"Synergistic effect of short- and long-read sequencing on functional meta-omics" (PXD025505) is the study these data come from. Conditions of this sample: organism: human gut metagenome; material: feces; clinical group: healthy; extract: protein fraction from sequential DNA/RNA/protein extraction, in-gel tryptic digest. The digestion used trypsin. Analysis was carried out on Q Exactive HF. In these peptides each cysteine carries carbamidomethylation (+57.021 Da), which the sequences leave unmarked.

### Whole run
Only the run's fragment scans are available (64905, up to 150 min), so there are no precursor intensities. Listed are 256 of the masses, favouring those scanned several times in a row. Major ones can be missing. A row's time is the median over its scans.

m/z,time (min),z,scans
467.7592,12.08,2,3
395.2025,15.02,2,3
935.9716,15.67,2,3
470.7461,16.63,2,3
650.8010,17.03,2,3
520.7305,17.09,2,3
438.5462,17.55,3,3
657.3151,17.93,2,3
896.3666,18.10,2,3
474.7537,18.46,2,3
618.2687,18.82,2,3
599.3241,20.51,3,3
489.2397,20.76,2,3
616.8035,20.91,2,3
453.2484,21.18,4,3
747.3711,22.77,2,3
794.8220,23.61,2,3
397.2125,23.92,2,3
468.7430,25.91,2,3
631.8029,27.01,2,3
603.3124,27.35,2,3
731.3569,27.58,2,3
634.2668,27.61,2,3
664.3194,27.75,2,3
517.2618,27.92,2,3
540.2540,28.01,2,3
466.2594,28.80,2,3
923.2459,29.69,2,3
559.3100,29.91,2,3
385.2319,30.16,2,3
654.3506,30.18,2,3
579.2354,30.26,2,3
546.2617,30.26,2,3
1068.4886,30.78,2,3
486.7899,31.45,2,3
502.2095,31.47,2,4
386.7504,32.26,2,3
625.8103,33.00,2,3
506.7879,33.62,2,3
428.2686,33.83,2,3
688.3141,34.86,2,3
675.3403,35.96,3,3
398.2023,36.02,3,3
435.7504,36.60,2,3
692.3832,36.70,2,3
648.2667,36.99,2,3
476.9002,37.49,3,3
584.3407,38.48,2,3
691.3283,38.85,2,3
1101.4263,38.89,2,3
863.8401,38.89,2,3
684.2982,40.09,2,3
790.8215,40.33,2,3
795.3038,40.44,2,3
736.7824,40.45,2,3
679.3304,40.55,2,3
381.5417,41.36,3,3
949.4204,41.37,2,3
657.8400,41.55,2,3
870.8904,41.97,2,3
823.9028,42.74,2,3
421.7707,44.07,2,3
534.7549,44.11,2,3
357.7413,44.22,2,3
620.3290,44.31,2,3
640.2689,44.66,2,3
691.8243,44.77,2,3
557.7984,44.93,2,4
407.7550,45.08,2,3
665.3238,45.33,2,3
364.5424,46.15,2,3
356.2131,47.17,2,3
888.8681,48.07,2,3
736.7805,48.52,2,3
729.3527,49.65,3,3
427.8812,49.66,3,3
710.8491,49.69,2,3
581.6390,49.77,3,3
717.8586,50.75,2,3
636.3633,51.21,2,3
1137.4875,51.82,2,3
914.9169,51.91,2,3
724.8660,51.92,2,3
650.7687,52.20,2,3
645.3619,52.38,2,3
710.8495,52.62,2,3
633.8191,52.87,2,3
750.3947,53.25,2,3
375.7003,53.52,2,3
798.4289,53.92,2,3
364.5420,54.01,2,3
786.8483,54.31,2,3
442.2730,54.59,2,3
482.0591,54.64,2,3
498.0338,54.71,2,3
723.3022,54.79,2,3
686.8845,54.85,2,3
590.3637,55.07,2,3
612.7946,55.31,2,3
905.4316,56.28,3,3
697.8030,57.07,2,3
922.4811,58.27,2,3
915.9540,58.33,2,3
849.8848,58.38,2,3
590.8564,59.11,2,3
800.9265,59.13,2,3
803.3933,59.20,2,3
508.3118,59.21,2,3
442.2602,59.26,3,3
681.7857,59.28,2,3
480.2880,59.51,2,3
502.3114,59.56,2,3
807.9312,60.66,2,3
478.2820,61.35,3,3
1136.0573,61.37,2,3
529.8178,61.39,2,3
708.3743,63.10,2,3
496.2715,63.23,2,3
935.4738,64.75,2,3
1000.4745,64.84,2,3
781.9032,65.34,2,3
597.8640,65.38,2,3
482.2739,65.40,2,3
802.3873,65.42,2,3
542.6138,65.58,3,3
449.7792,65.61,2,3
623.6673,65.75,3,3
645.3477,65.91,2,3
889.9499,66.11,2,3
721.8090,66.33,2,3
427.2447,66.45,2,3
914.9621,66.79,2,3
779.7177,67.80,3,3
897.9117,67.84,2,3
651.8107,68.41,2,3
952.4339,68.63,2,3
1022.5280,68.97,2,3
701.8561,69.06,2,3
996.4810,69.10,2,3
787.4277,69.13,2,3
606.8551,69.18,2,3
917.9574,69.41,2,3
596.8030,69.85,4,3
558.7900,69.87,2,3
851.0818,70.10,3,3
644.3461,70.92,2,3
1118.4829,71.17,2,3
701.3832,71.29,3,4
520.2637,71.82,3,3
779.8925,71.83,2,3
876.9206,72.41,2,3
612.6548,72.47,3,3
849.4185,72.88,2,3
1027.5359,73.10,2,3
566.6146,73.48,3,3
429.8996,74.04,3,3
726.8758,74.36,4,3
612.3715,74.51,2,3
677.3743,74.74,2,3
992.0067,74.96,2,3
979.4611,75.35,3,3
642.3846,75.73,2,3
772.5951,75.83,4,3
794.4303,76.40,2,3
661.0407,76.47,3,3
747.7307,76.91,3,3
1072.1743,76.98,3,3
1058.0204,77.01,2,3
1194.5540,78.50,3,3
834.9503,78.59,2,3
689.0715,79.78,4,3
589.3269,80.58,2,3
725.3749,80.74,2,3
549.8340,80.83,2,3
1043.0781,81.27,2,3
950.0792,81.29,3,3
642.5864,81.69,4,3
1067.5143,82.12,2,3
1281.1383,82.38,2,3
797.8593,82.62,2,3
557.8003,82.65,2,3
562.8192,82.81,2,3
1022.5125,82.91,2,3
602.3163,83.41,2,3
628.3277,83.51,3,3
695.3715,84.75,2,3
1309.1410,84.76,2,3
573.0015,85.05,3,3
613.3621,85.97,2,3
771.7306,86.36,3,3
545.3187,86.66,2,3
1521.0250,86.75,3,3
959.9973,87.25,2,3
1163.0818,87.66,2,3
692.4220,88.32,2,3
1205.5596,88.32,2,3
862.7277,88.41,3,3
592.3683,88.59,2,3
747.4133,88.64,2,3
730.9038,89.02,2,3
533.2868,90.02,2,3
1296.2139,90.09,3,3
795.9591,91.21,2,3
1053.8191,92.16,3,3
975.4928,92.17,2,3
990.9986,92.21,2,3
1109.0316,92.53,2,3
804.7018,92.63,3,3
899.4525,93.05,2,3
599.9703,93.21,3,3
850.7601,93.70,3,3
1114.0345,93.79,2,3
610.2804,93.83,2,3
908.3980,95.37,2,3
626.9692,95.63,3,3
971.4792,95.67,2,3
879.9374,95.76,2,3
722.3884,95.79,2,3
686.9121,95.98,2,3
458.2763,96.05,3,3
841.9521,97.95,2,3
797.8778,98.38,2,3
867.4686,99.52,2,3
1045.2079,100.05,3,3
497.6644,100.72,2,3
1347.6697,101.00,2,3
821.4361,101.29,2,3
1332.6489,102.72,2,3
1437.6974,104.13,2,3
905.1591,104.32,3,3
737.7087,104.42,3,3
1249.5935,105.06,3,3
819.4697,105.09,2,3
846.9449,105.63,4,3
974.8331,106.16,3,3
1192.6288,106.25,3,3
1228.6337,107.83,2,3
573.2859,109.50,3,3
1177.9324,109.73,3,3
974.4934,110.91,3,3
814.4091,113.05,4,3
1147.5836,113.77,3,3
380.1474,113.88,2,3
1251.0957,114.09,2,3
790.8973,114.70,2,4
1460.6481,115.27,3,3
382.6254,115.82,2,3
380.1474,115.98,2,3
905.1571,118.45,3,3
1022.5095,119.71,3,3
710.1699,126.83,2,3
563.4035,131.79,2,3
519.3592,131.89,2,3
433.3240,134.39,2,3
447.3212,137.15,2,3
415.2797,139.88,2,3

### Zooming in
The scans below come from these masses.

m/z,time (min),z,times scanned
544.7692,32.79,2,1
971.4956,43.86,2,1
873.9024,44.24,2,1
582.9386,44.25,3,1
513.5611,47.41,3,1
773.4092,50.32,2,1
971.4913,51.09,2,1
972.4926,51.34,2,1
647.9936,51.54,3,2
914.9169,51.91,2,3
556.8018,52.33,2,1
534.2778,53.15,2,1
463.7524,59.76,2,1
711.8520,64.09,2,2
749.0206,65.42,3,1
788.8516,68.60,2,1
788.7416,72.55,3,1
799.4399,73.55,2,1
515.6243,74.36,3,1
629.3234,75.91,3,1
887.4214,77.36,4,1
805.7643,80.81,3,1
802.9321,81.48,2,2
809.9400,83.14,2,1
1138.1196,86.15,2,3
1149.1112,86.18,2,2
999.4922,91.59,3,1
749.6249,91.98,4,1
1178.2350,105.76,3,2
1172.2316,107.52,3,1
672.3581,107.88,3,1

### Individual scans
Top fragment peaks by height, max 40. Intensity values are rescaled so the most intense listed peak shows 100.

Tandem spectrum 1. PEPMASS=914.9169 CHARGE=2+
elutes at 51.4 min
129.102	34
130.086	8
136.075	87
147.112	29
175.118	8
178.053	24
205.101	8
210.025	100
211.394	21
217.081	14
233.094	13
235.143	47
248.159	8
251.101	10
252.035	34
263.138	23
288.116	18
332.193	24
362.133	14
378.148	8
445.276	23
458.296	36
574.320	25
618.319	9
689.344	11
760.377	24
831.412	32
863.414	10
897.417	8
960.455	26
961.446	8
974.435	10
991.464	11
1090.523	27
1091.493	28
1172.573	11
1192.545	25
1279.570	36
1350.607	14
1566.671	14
Assignments: 147.112: y1 +K; 332.193: y3 +GQ; 445.276: y4 +I; 574.320: y5 +E; 689.344: y6 +D; 760.377: y7 +A; 831.412: y8 +A; 960.455: y9 +E; 1279.570: y12 +ATM[Oxidation]; 1350.607: y13 +A; 1566.671: y15 +SE; 263.138: b2 +VY; 129.102: y1-H2O; 130.086: y1-NH3; 235.143: a2; 217.081: int SE; 251.101: int YS; 288.116: int SEA; 136.075: immonium Y
Sequences that fit:
  VYSEAATM[Oxidation]EAADEIGQK - 0.99

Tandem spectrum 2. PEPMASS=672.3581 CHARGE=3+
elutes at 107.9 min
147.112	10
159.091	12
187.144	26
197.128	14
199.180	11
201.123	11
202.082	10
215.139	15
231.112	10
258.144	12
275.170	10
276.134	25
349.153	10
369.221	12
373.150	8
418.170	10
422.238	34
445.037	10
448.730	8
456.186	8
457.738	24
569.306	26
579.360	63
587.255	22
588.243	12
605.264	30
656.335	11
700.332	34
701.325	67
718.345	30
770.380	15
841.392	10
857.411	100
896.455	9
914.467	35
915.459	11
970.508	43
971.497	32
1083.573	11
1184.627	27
Assignments: 147.112: y1 +K; 275.170: y2 +Q; 422.238: y3 +F; 569.306: y4 +F; 656.335: y5 +S; 770.380: y6 +N; 857.411: y7 +S; 1083.573: y9 +LI; 1184.627: y10 +T; 276.134: b2 +QF; 605.264: b5 +NTN; 718.345: b6 +L; 258.144: y2-NH3; 373.150: b3-NH3; 587.255: b5-H2O; 588.243: b5-NH3; 700.332: b6-H2O; 701.325: b6-NH3; 914.467: b8-H2O; 915.459: b8-NH3; 187.144: int IT-CO; 197.128: int IT-H2O; 201.123: int IS; 202.082: int SN; 215.139: int IT
Sequences that fit:
  QFNTNLITLISNSFFQK - 0.99

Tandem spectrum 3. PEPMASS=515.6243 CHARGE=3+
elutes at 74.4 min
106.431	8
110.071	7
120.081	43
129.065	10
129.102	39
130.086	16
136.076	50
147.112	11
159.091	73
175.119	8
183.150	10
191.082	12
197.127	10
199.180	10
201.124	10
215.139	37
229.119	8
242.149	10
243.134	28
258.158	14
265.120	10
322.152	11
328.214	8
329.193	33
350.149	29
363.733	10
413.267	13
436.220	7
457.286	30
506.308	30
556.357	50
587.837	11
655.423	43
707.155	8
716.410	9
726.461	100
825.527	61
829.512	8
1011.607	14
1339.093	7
Assignments: 175.119: y1 +R; 329.193: y3 +PG; 457.286: y4 +K; 556.357: y5 +V; 655.423: y6 +V; 328.214: y6^2; 726.461: y7 +A; 363.733: y7^2; 825.527: y8 +V; 413.267: y8^2; 1011.607: y9 +W; 506.308: y9^2; 587.837: y10^2 +Y; 129.065: b2 +GA; 242.149: b3 +L; 215.139: int LE-CO; 243.134: int LE; 322.152: int YW-CO; 350.149: int YW; 136.076: immonium Y; 159.091: immonium W
Sequences that fit:
  GALEYWVAVVKPGR - 0.99

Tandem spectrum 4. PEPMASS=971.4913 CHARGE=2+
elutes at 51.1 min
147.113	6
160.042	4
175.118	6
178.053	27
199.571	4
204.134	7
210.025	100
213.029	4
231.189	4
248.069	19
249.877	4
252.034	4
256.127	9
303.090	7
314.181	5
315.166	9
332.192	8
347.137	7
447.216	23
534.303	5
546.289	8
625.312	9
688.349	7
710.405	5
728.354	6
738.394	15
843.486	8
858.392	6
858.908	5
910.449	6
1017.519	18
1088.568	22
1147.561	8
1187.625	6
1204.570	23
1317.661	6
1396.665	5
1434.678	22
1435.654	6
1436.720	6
Assignments: 147.113: y1 +K; 204.134: y2 +G; 332.192: y3 +Q; 447.216: y4 +D; 546.289: y5 +V; 1147.561: y12; 1204.570: y13 +G; 1317.661: y14 +L; 858.392: y17^2 +TCH; 625.312: b5; 738.394: b6 +L; 910.449: b8 +GN[Deamidated]; 1396.665: b14; 314.181: y3-H2O; 315.166: y3-NH3; 1436.720: y15-H2O; 710.405: a6
Sequences that fit:
  LITCHLGN[Deamidated]GSSIAAVDQGK - 0.95

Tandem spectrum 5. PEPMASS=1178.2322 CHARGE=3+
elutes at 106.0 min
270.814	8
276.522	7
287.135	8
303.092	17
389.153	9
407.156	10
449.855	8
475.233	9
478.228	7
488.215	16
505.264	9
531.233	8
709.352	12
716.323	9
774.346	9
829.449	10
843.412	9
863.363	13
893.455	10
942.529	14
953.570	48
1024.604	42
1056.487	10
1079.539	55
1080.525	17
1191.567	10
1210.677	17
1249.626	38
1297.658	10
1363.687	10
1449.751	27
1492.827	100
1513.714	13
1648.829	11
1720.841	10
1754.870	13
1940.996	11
Assignments: 505.264: y4; 709.352: y6 +GF; 893.455: y8 +AL; 1079.539: y10 +GE; 1249.626: y12 +AV; 1449.751: y14 +SI; 1648.829: y16 +AQ; 1191.567: y23^2; 1297.658: y25^2 +LV; 1513.714: y29^2; 407.156: b4; 389.153: b4-H2O; 488.215: b5-H2O; 287.135: int AQS
Sequences that fit:
  TGM[Oxidation]TVADMDLVEAN[Deamidated]EAFAAQSIAVGEALGFDKDK selected as M+1 - 0.65
  TGM[Oxidation]TVADMDLVEANEAFAAQSIAVGEALGFDKDK selected as M+2 - 0.10
  TGM[Oxidation]TVADMDLVEANEAFAAQ[Deamidated]SIAVGEALGFDKDK selected as M+1 - 0.10
A deamidated peptide is hard to tell from a heavier isotope of the unmodified one.

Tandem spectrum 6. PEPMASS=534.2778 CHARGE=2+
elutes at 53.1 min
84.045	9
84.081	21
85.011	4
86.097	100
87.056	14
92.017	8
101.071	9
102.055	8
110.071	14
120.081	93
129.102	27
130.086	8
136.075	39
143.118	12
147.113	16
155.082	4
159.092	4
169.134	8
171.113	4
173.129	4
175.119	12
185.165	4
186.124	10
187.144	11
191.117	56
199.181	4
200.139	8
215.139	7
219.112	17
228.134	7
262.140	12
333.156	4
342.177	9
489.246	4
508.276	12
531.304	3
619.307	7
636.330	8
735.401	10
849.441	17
Assignments: 147.113: y1 +K; 262.140: y2 +D; 508.276: y4 +FV; 636.330: y5 +Q; 735.401: y6 +V; 849.441: y7 +N; 219.112: b2 +AF; 333.156: b3 +N; 129.102: y1-H2O; 130.086: y1-NH3; 619.307: y5-NH3; 191.117: a2; 200.139: int VQ-CO; 228.134: int VQ; 342.177: int NVQ; 489.246: int FNVQ; 84.045: immonium Q-NH3; 84.081: immonium K-NH3; 87.056: immonium N; 101.071: immonium Q; 120.081: immonium F
Sequences that fit:
  AFNVQFVDK - 0.99

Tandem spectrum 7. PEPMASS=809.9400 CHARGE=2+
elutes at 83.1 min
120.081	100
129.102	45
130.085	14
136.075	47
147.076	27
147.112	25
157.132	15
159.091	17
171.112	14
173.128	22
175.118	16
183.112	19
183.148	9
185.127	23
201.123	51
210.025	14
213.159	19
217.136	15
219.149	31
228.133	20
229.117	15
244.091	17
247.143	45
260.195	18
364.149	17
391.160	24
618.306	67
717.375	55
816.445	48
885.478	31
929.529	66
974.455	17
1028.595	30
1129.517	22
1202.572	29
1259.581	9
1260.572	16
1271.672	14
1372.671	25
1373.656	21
Assignments: none
Sequences that fit: unassigned

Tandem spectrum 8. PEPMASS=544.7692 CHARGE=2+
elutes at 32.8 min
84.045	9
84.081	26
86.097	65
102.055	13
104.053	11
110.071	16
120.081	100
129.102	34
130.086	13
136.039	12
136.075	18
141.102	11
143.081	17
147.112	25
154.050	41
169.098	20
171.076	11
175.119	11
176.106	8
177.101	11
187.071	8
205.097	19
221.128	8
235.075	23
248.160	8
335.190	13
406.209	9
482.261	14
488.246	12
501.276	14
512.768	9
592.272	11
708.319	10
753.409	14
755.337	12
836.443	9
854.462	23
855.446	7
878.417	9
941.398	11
Assignments: 147.112: y1 +K; 248.160: y2 +T; 335.190: y3 +S; 482.261: y4 +F; 753.409: y7 +GTI; 854.462: y8 +T; 235.075: b2 +SM[Oxidation]; 129.102: y1-H2O; 130.086: y1-NH3; 836.443: y8-H2O; 171.076: b2-CH4SO; 512.768: p-CH4SO^2; 84.081: immonium K-NH3; 86.097: immonium L/I; 104.053: immonium M; 120.081: immonium F
Sequences that fit:
  SM[Oxidation]TGTIFSTK - 0.99

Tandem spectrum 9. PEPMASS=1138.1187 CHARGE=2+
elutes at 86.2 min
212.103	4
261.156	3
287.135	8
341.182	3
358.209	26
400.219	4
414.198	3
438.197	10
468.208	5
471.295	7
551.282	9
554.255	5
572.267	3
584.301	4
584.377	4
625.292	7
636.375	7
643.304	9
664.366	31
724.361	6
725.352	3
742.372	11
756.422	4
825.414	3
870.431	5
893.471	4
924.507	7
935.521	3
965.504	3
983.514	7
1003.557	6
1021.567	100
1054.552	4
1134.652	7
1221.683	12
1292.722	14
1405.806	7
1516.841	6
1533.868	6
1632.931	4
Assignments: 261.156: y2 +NK; 358.209: y3 +P; 471.295: y4 +L; 584.377: y5 +I; 756.422: y7 +GD; 924.507: y9 +PA; 1021.567: y10 +P; 1134.652: y11 +L; 1221.683: y12 +S; 1292.722: y13 +A; 1405.806: y14 +L; 1533.868: y15 +Q; 1632.931: y16 +V; 287.135: b3 +SAQ; 400.219: b4 +L; 572.267: b6 +GD; 643.304: b7 +A; 742.372: b8 +V; 870.431: b9 +Q; 983.514: b10 +L; 1054.552: b11 +A; 341.182: y3-NH3; 1003.557: y10-H2O; 1516.841: y15-NH3; 554.255: b6-H2O; 625.292: b7-H2O; 724.361: b8-H2O; 725.352: b8-NH3; 965.504: b10-H2O; 212.103: int PN; 414.198: int QLGD; 438.197: int PPAGD; 551.282: int PPAGDI
Sequences that fit:
  SAQLGDAVQLASLPPAGDILPNK - 0.99

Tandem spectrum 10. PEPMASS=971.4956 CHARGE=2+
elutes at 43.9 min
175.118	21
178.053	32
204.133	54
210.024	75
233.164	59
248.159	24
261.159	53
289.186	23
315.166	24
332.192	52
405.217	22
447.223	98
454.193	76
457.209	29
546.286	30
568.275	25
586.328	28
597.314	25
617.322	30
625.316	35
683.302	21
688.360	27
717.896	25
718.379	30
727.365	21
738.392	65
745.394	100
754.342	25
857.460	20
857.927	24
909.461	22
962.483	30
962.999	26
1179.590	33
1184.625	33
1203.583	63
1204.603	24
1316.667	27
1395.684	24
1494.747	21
Assignments: 204.133: y2 +GK; 332.192: y3 +Q; 447.223: y4 +D; 546.286: y5 +V; 617.322: y6 +A; 688.360: y7 +A; 1203.583: y13; 1316.667: y14 +L; 727.365: y15^2 +H; 857.927: y17^2 +TC; 625.316: b5; 738.392: b6 +L; 909.461: b8 +GN; 1395.684: b14; 1494.747: b15 +V; 315.166: y3-NH3; 718.379: y15-H2O^2; 597.314: a5; 962.483: p-NH3^2
Sequences that fit:
  LITCHLGNGSSIAAVDQGK selected as M+1 - 0.99

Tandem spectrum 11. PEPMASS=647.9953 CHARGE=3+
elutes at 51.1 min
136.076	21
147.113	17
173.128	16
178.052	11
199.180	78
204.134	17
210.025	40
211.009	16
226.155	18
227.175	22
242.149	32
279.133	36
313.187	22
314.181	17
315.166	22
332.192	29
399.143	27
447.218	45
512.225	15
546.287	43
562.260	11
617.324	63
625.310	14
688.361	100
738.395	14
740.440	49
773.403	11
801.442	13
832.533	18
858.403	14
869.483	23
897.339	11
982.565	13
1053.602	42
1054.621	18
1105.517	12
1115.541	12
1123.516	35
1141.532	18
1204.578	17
Same neutral mass as scan 4, at another charge and at about the same time. The peaks in common include that scan's b6, y1, y2, y3, y4, y5, y13 and y17^2.
Assignments: 147.113: y1 +K; 204.134: y2 +G; 332.192: y3 +Q; 447.218: y4 +D; 546.287: y5 +V; 617.324: y6 +A; 688.361: y7 +A; 801.442: y8 +I; 1204.578: y13; 858.403: y17^2; 227.175: b2 +LI; 625.310: b5 +TCH; 738.395: b6 +L; 1141.532: b11; 314.181: y3-H2O; 315.166: y3-NH3; 1123.516: b11-H2O; 562.260: b11-H2O^2; 199.180: a2; 242.149: int AAV; 399.143: int TCH; 512.225: int ITCH
Sequences that fit:
  LITCHLGN[Deamidated]GSSIAAVDQGK - 0.95

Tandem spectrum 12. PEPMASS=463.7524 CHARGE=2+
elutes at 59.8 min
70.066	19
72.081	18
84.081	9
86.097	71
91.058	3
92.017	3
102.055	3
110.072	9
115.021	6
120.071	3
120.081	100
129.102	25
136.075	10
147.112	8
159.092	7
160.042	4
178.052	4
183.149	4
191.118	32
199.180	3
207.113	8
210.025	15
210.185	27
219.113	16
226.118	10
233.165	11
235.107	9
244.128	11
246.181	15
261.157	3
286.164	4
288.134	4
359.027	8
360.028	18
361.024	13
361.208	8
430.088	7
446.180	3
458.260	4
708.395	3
Assignments: 147.112: y1 +K; 246.181: y2 +V; 361.208: y3 +D; 708.395: y6 +SFL; 219.113: b2 +FA; 129.102: y1-H2O; 288.134: b3-H2O; 191.118: a2; 207.113: int SF-CO; 233.165: int FL-CO; 235.107: int SF; 261.157: int FL; 72.081: immonium V; 84.081: immonium K-NH3; 86.097: immonium L/I; 120.081: immonium F
Sequences that fit:
  FASFLDVK - 0.98

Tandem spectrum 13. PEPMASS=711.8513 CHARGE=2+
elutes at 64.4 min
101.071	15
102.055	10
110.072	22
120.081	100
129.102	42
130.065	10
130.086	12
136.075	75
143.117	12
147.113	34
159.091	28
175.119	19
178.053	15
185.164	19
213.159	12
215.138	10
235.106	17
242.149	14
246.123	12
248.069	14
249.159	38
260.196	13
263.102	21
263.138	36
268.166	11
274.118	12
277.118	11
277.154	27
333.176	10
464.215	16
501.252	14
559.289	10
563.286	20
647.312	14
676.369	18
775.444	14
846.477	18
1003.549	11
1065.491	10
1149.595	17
Assignments: 147.113: y1 +K; 333.176: y3 +AD; 464.215: y4 +M; 563.286: y5 +V; 676.369: y6 +I; 775.444: y7 +V; 846.477: y8 +A; 263.102: b2 +FD; 129.102: y1-H2O; 130.086: y1-NH3; 235.106: a2; 242.149: int AAV; 102.055: immonium E; 120.081: immonium F
Sequences that fit:
  FDENAAVIVMADK - 0.99

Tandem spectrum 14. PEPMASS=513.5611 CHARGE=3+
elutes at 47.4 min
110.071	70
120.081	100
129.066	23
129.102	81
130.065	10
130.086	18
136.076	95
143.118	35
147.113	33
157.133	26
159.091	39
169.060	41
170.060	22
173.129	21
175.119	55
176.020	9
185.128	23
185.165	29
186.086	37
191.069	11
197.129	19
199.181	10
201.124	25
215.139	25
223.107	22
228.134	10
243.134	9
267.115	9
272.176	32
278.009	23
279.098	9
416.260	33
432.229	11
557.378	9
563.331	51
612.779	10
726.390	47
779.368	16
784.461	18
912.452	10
Assignments: 175.119: y1 +R; 416.260: y4 +GAI; 563.331: y5 +F; 726.390: y6 +Y; 432.229: y7^2 +H; 612.779: y10^2 +MDD; 186.086: b2 +GQ; 169.060: b2-NH3; 129.066: int GA; 157.133: int AI-CO; 185.128: int AI; 110.071: immonium H; 120.081: immonium F; 136.076: immonium Y
Sequences that fit:
  GQEMDDHYFGAIR - 0.99

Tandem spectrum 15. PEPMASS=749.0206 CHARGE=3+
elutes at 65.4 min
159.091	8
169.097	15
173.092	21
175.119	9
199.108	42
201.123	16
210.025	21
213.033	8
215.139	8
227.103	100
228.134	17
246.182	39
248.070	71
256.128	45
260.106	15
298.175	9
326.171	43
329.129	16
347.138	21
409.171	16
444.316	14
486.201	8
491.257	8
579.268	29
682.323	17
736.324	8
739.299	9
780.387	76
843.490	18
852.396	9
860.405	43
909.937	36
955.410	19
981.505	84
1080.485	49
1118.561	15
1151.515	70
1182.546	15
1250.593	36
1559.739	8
Assignments: 246.182: y2 +VK; 981.505: y8; 491.257: y8^2; 1118.561: y9 +H; 780.387: y13^2; 860.405: y14^2 +C; 909.937: y15^2 +V; 682.323: y17^3 +PE; 409.171: b4-H2O; 736.324: b13-H2O^2; 173.092: a2; 326.171: int PEV; 329.129: int CPA; 486.201: int PEVC; 579.268: int PACLH
Sequences that fit:
  EAPEVCPACLHPQAYFEVK - 0.90

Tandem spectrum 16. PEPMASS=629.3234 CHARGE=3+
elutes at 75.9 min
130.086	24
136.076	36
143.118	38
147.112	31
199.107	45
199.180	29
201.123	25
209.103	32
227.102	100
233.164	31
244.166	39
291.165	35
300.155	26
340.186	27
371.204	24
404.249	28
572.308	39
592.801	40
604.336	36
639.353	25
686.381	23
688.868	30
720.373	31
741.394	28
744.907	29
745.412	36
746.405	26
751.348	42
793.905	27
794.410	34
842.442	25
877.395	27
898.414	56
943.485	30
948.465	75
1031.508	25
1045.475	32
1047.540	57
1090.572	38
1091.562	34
Assignments: 147.112: y1 +K; 291.165: y3 +GS; 404.249: y4 +I; 746.405: y8; 948.465: y10 +SN[Deamidated]; 1047.540: y11 +V; 592.801: y12^2 +H; 720.373: y15^2 +ALA; 793.905: y16^2 +F; 300.155: b3 +ADI; 130.086: y1-NH3; 943.485: p^2; 794.410: y16^2+i
Sequences that fit:
  ADIFALAHVSN[Deamidated]GDAVIGSK - 0.95

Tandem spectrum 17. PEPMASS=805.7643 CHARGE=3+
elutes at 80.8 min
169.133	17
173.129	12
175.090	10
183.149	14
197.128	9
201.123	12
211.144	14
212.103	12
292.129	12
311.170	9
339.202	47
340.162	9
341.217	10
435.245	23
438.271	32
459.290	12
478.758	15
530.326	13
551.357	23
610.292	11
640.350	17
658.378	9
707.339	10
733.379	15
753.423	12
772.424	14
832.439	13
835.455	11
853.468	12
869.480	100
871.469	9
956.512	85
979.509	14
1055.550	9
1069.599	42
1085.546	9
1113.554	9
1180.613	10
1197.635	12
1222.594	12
Assignments: none
Sequences that fit: unknown

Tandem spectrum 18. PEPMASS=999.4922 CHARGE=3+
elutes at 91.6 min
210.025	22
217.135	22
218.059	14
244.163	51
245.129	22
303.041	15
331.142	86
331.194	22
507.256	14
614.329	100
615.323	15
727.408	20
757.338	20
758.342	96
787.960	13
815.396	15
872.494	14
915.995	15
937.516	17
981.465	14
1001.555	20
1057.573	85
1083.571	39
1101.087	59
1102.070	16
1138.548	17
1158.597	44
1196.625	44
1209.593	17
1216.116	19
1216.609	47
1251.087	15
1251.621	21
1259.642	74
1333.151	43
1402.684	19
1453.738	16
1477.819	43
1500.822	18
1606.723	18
Assignments: 244.163: y2 +PK; 331.194: y3 +S; 614.329: y5 +PW; 727.408: y6 +L; 872.494: y15^2; 915.995: y16^2 +S; 1057.573: y18^2 +PW; 1101.087: y19^2 +S; 1158.597: y20^2 +D; 1216.116: y21^2 +D; 1259.642: y22^2 +S; 331.142: b3 +LGC; 1333.151: b23^2; 218.059: int GC; 1216.609: y21^2+i
Sequences that fit:
  LGCFSDDSPWSGITERPLHILPWSPK selected as M+1 - 0.90

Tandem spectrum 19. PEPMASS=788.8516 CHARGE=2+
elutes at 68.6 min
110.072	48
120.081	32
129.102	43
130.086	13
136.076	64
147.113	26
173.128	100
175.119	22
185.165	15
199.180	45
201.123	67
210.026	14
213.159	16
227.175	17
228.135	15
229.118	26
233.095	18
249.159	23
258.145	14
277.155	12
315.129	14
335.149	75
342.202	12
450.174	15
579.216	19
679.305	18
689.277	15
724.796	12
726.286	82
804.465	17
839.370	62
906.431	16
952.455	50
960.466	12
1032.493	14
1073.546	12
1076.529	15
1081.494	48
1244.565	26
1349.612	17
Assignments: 175.119: y1 +R; 335.149: y2 +C; 450.174: y3 +D; 579.216: y4 +E; 726.286: y5 +F; 839.370: y6 +I; 952.455: y7 +L; 1081.494: y8 +E; 1244.565: y9 +Y; 315.129: b4-H2O; 199.180: int LI-CO; 227.175: int LI; 120.081: immonium F; 136.076: immonium Y
Sequences that fit:
  GSSTYELIFEDCR - 0.99

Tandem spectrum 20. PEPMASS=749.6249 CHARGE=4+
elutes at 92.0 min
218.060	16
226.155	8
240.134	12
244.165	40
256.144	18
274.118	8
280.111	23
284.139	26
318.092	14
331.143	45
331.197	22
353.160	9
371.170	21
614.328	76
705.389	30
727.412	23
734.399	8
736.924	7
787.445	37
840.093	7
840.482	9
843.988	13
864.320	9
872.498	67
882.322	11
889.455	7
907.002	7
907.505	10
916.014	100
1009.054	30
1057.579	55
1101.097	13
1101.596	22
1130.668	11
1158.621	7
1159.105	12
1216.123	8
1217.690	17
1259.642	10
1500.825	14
Assignments: 244.165: y2 +PK; 331.197: y3 +S; 614.328: y5 +PW; 727.412: y6 +L; 736.924: y12^2; 787.445: y13^2 +T; 843.988: y14^2 +I; 872.498: y15^2 +G; 916.014: y16^2 +S; 1009.054: y17^2 +W; 1057.579: y18^2 +P; 705.389: y18^3; 1101.097: y19^2 +S; 734.399: y19^3; 1216.123: y21^2 +DD; 1259.642: y22^2 +S; 840.093: y22^3; 331.143: b3 +LGC; 882.322: b8; 226.155: y2-H2O; 907.002: y16-H2O^2; 907.505: y16-NH3^2; 864.320: b8-H2O; 218.060: int GC; 256.144: int PW-CO; 274.118: int WS; 284.139: int PW; 318.092: int SDD; 353.160: int SPW-H2O; 371.170: int SPW; 1101.596: y19^2+i
Sequences that fit:
  LGCFSDDSPWSGITERPLHILPWSPK - 0.99

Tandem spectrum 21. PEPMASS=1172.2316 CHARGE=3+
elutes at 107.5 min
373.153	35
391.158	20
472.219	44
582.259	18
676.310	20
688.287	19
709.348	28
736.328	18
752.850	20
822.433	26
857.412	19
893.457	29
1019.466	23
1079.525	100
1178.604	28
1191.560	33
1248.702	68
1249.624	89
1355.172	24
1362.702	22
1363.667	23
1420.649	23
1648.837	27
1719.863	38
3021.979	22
Assignments: 709.348: y6; 822.433: y7 +L; 893.457: y8 +A; 1079.525: y10 +GE; 1178.604: y11 +V; 1249.624: y12 +A; 1362.702: y13 +I; 1648.837: y16 +AQS; 1719.863: y17 +A; 391.158: b4; 676.310: b7 +VAD; 373.153: b4-H2O; 472.219: b5-H2O
Sequences that fit:
  TGMTVADMDLVEANEAFAAQSIAVGEALGFDKDK - 0.90

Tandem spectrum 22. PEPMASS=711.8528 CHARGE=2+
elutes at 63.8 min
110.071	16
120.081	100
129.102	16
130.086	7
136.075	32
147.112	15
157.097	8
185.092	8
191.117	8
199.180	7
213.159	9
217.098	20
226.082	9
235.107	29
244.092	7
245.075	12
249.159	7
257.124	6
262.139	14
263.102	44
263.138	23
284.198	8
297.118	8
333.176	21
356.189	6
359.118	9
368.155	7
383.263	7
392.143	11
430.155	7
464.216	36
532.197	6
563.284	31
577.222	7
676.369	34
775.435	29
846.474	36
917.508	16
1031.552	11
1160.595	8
The same precursor as scan 13. Recurring here: scan 13's b2, y1, y3, y4, y5, y6, y7 and y8.
Assignments: 147.112: y1 +K; 262.139: y2 +D; 333.176: y3 +A; 464.216: y4 +M; 563.284: y5 +V; 676.369: y6 +I; 775.435: y7 +V; 846.474: y8 +A; 917.508: y9 +A; 1031.552: y10 +N; 1160.595: y11 +E; 263.102: b2 +FD; 392.143: b3 +E; 577.222: b5 +NA; 129.102: y1-H2O; 130.086: y1-NH3; 235.107: a2; 213.159: int VI; 226.082: int EN-H2O; 244.092: int EN; 245.075: int DE; 257.124: int NAA; 284.198: int AVI; 356.189: int NAAV; 359.118: int DEN; 383.263: int AVIV; 430.155: int DENA; 120.081: immonium F
Sequences that fit:
  FDENAAVIVMADK - 0.99

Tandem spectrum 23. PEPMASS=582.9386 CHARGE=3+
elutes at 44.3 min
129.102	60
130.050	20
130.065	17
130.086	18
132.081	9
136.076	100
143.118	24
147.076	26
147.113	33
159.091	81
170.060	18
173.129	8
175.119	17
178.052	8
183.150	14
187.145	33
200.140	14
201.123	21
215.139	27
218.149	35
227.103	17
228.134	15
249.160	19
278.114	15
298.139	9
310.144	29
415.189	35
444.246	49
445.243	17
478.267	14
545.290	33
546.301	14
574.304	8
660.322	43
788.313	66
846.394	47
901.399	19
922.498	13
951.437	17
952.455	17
Assignments: 147.113: y1 +K; 218.149: y2 +A; 444.246: y4 +PE; 545.290: y5 +T; 660.322: y6 +D; 846.394: y7 +W; 788.313: b7; 901.399: b8 +I; 129.102: y1-H2O; 130.086: y1-NH3; 200.140: y2-H2O; 201.123: y2-NH3; 415.189: y7-NH3^2; 227.103: int PE; 298.139: int PEA; 136.076: immonium Y; 159.091: immonium W
Sequences that fit:
  ATHYEEGIWDTPEAK - 0.99

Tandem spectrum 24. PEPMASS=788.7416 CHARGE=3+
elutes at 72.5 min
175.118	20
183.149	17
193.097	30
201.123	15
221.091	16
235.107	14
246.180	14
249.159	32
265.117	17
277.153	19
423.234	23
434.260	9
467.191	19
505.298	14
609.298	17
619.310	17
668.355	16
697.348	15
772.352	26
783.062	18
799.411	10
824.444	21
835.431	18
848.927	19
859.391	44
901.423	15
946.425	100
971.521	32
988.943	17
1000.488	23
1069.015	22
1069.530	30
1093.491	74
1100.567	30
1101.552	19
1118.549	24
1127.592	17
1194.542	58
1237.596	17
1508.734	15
Assignments: 246.180: y2 +VK; 434.260: y4 +ST; 505.298: y5 +A; 668.355: y6 +Y; 824.444: y8 +GV; 971.521: y9 +F; 1100.567: y10 +E; 619.310: y11^2 +H; 1508.734: y14 +AAE; 1069.015: y20^2; 1118.549: y21^2 +V; 1127.592: b11; 697.348: b13^2 +HE; 799.411: b15^2 +FG; 848.927: b16^2 +V; 1000.488: b19-H2O^2; 783.062: p-NH3^3; 467.191: int AEHE
Sequences that fit:
  KVEGDLTLAAEHEFGVYASTVK - 0.99

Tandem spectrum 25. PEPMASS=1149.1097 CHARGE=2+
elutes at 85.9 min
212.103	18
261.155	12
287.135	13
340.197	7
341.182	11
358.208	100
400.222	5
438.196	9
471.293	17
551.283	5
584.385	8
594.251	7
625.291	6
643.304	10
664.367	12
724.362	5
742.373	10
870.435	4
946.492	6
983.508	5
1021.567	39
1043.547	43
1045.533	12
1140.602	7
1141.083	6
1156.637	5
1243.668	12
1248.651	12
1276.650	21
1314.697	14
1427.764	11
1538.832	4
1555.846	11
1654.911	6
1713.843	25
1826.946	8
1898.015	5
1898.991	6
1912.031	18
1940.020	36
Against scan 9, the neutral mass is about 21.98 Da heavier. The peaks in common include scan 9's b7, b8, b9, b10, y2, y3, y4 and y5. Moved by the same mass: that scan's y9 to 946.492, y10 to 1043.547, y11 to 1156.637, y12 to 1243.668, y13 to 1314.697.
Assignments: 261.155: y2 +NK; 358.208: y3 +P; 471.293: y4 +L; 584.385: y5 +I; 946.492: y9; 1043.547: y10 +P; 1156.637: y11 +L; 1243.668: y12 +S; 1314.697: y13 +A; 1427.764: y14 +L; 1555.846: y15 +Q; 1654.911: y16 +V; 1898.015: y19 +GDA; 287.135: b3 +SAQ; 400.222: b4 +L; 643.304: b7 +GDA; 742.373: b8 +V; 870.435: b9 +Q; 983.508: b10 +L; 1713.843: b18; 1826.946: b19 +I; 1940.020: b20 +L; 340.197: y3-H2O; 341.182: y3-NH3; 1538.832: y15-NH3; 625.291: b7-H2O; 724.362: b8-H2O; 1140.602: p-NH3^2; 212.103: int PN
Sequences that fit:
  SAQLGDAVQLASLPPAGDILPNK with a sodium ion in place of a proton (+21.982 Da) (unlocalised) - 0.90

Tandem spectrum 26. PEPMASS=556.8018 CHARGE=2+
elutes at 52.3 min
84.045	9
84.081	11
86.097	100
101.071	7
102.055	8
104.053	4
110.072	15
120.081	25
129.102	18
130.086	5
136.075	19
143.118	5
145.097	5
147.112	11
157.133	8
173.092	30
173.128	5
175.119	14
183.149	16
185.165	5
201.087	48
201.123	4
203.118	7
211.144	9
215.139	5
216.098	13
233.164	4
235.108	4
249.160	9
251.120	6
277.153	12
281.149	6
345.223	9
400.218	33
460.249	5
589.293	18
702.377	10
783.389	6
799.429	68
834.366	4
Assignments: 175.119: y1 +R; 345.223: y3 +AV; 460.249: y4 +D; 589.293: y5 +E; 702.377: y6 +L; 799.429: y7 +P; 400.218: y7^2; 201.087: b2 +AE; 173.092: a2; 183.149: int IP-CO; 211.144: int IP; 84.045: immonium E-H2O; 86.097: immonium L/I; 102.055: immonium E
Sequences that fit:
  AEIPLEDAVR - 0.99

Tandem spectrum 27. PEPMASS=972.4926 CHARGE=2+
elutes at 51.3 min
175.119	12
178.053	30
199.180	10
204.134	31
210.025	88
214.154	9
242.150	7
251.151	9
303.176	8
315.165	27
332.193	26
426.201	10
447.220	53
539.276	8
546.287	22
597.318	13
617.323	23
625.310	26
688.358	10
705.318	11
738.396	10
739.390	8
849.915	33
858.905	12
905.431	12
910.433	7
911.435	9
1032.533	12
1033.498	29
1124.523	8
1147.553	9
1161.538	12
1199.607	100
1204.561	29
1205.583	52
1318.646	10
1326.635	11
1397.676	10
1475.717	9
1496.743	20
Assignments: 204.134: y2 +GK; 332.193: y3 +Q; 447.220: y4 +D; 546.287: y5 +V; 617.323: y6 +A; 688.358: y7 +A; 1032.533: y11; 1147.553: y12 +N[Deamidated]; 1204.561: y13 +G; 625.310: b5; 738.396: b6 +L; 910.433: b8 +GN[Deamidated]; 315.165: y3-NH3; 199.180: a2; 597.318: a5; 242.150: int AAV; 911.435: b8+i
Sequences that fit:
  LITCHLGN[Deamidated]GSSIAAVDQGK selected as M+2 - 0.90

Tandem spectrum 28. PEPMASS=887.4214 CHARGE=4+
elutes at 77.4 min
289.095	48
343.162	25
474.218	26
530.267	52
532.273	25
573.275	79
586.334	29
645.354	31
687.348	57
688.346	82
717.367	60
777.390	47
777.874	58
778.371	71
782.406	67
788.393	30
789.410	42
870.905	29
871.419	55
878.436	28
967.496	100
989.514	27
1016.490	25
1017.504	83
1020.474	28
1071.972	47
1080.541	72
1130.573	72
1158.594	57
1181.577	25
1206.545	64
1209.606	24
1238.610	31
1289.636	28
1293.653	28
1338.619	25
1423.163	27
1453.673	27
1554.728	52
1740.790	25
Assignments: 532.273: y5; 645.354: y6 +L; 782.406: y7 +H; 967.496: y9 +GQ; 1209.606: y11 +EL; 1453.673: y13 +DE; 1554.728: y14 +T; 777.874: y14^2; 1740.790: y15 +W; 870.905: y15^2; 1071.972: y18^2 +NCQ; 573.275: b5; 1158.594: b11; 1289.636: b12 +M; 343.162: int VQD; 778.371: y14^2+i
Sequences that fit:
  MVQDVKPGGVFMINCQWTDEELGQHLNAEAK selected as M+2 - 0.85

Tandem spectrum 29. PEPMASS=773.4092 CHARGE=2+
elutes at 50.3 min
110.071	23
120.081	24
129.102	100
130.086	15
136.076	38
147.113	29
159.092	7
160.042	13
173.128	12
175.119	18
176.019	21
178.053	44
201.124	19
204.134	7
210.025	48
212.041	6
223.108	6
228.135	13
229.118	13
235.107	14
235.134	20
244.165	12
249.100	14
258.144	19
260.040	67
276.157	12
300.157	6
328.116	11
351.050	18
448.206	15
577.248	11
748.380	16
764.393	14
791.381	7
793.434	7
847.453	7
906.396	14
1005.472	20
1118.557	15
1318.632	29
Assignments: 147.113: y1 +K; 276.157: y2 +E; 448.206: y4 +GD; 577.248: y5 +E; 791.381: y7 +TL; 906.396: y8 +D; 1005.472: y9 +V; 1118.557: y10 +L; 1318.632: y12 +AE; 129.102: y1-H2O; 130.086: y1-NH3; 258.144: y2-H2O; 764.393: p-H2O^2; 300.157: int VAE
Sequences that fit:
  KVAELVDTLEGDEK - 0.90

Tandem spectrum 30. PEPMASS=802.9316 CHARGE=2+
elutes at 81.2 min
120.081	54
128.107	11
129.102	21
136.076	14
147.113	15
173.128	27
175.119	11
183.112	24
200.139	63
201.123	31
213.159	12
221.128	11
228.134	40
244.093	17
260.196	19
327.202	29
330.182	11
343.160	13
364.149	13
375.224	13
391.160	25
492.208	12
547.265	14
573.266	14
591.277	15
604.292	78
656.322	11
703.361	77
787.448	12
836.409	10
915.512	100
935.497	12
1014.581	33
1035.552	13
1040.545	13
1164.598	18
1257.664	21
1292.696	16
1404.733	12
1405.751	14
Assignments: 147.113: y1 +K; 260.196: y2 +L; 375.224: y3 +D; 604.292: y6 +GGD; 703.361: y7 +V; 915.512: y9 +LV; 1014.581: y10 +V; 1257.664: y12 +DQ; 1404.733: y13 +F; 201.123: b2 +VT; 591.277: b5 +FDQ; 129.102: y1-H2O; 183.112: b2-H2O; 330.182: b3-H2O; 573.266: b5-H2O; 173.128: a2; 200.139: int QV-CO; 213.159: int VL; 228.134: int QV; 244.093: int DQ; 343.160: int DQV; 364.149: int TFD; 391.160: int FDQ; 492.208: int TFDQ; 120.081: immonium F
Sequences that fit:
  VTFDQVLVVGGDDLK - 0.99

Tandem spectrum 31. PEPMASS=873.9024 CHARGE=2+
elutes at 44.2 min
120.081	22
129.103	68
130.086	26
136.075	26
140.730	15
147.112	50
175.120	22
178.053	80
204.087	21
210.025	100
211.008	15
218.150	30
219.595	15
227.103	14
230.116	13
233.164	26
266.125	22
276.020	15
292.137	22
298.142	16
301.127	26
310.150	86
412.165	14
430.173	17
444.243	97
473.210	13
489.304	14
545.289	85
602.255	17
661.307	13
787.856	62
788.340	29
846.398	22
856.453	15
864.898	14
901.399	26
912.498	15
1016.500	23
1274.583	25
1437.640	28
Same neutral mass as scan 23, in a different charge state and at about the same time. Recurring here: that scan's b8, y1, y2, y4, y5 and y7.
Assignments: 147.112: y1 +K; 218.150: y2 +A; 444.243: y4 +PE; 545.289: y5 +T; 846.398: y7 +WD; 1016.500: y9 +GI; 1274.583: y11 +EE; 1437.640: y12 +Y; 787.856: y13^2 +H; 310.150: b3 +ATH; 473.210: b4 +Y; 602.255: b5 +E; 901.399: b8 +EGI; 129.103: y1-H2O; 130.086: y1-NH3; 292.137: b3-H2O; 864.898: p-H2O^2; 227.103: int PE; 301.127: int HY; 430.173: int HYE; 136.075: immonium Y
Sequences that fit:
  ATHYEEGIWDTPEAK - 0.99

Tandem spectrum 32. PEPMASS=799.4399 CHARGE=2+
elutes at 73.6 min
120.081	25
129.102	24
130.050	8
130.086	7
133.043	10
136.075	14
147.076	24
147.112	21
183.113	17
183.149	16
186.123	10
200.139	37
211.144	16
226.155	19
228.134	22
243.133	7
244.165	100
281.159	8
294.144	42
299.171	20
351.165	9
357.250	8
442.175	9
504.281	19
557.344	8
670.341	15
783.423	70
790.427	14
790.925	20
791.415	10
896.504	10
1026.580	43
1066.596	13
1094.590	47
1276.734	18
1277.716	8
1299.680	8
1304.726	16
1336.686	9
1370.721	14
Assignments: 147.112: y1 +K; 244.165: y2 +P; 357.250: y3 +L; 1026.580: y9; 1370.721: y12 +ACL; 228.134: b2 +QV; 299.171: b3 +A; 129.102: y1-H2O; 130.086: y1-NH3; 226.155: y2-H2O; 281.159: b3-H2O; 442.175: b4-NH3; 1336.686: b12-H2O; 200.139: a2; 790.427: p-H2O^2; 790.925: p-NH3^2; 183.149: int LP-CO; 211.144: int LP; 670.341: int PEKDSL; 133.043: immonium C(cam)
Sequences that fit:
  QVACLPEKDSLLPK - 0.90

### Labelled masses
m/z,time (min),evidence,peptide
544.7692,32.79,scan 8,SM[Oxidation]TGTIFSTK
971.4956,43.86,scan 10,LITCHLGNGSSIAAVDQGK selected as M+1
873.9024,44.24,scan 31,ATHYEEGIWDTPEAK
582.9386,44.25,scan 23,ATHYEEGIWDTPEAK
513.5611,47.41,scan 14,GQEMDDHYFGAIR
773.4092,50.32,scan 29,KVAELVDTLEGDEK
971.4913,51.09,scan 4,LITCHLGN[Deamidated]GSSIAAVDQGK
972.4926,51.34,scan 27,LITCHLGN[Deamidated]GSSIAAVDQGK selected as M+2
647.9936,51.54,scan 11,LITCHLGN[Deamidated]GSSIAAVDQGK
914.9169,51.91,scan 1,VYSEAATM[Oxidation]EAADEIGQK
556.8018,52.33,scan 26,AEIPLEDAVR
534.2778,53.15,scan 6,AFNVQFVDK
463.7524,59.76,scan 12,FASFLDVK
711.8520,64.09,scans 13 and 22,FDENAAVIVMADK
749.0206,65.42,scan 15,EAPEVCPACLHPQAYFEVK
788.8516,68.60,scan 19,GSSTYELIFEDCR
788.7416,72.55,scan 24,KVEGDLTLAAEHEFGVYASTVK
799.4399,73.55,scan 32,QVACLPEKDSLLPK
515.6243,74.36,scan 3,GALEYWVAVVKPGR
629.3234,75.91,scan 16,ADIFALAHVSN[Deamidated]GDAVIGSK
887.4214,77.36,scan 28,MVQDVKPGGVFMINCQWTDEELGQHLNAEAK selected as M+2
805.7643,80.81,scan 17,unlabelled
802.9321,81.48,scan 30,VTFDQVLVVGGDDLK
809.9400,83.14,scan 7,unlabelled
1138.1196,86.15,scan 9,SAQLGDAVQLASLPPAGDILPNK
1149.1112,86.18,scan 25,"SAQLGDAVQLASLPPAGDILPNK and a sodium ion in place of a proton (+21.982 Da), position not fixed by the fragments"
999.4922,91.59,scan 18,LGCFSDDSPWSGITERPLHILPWSPK selected as M+1
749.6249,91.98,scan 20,LGCFSDDSPWSGITERPLHILPWSPK
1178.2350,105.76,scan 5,TGM[Oxidation]TVADMDLVEAN[Deamidated]EAFAAQSIAVGEALGFDKDK selected as M+1 (uncertain)
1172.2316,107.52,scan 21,TGMTVADMDLVEANEAFAAQSIAVGEALGFDKDK
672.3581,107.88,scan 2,QFNTNLITLISNSFFQK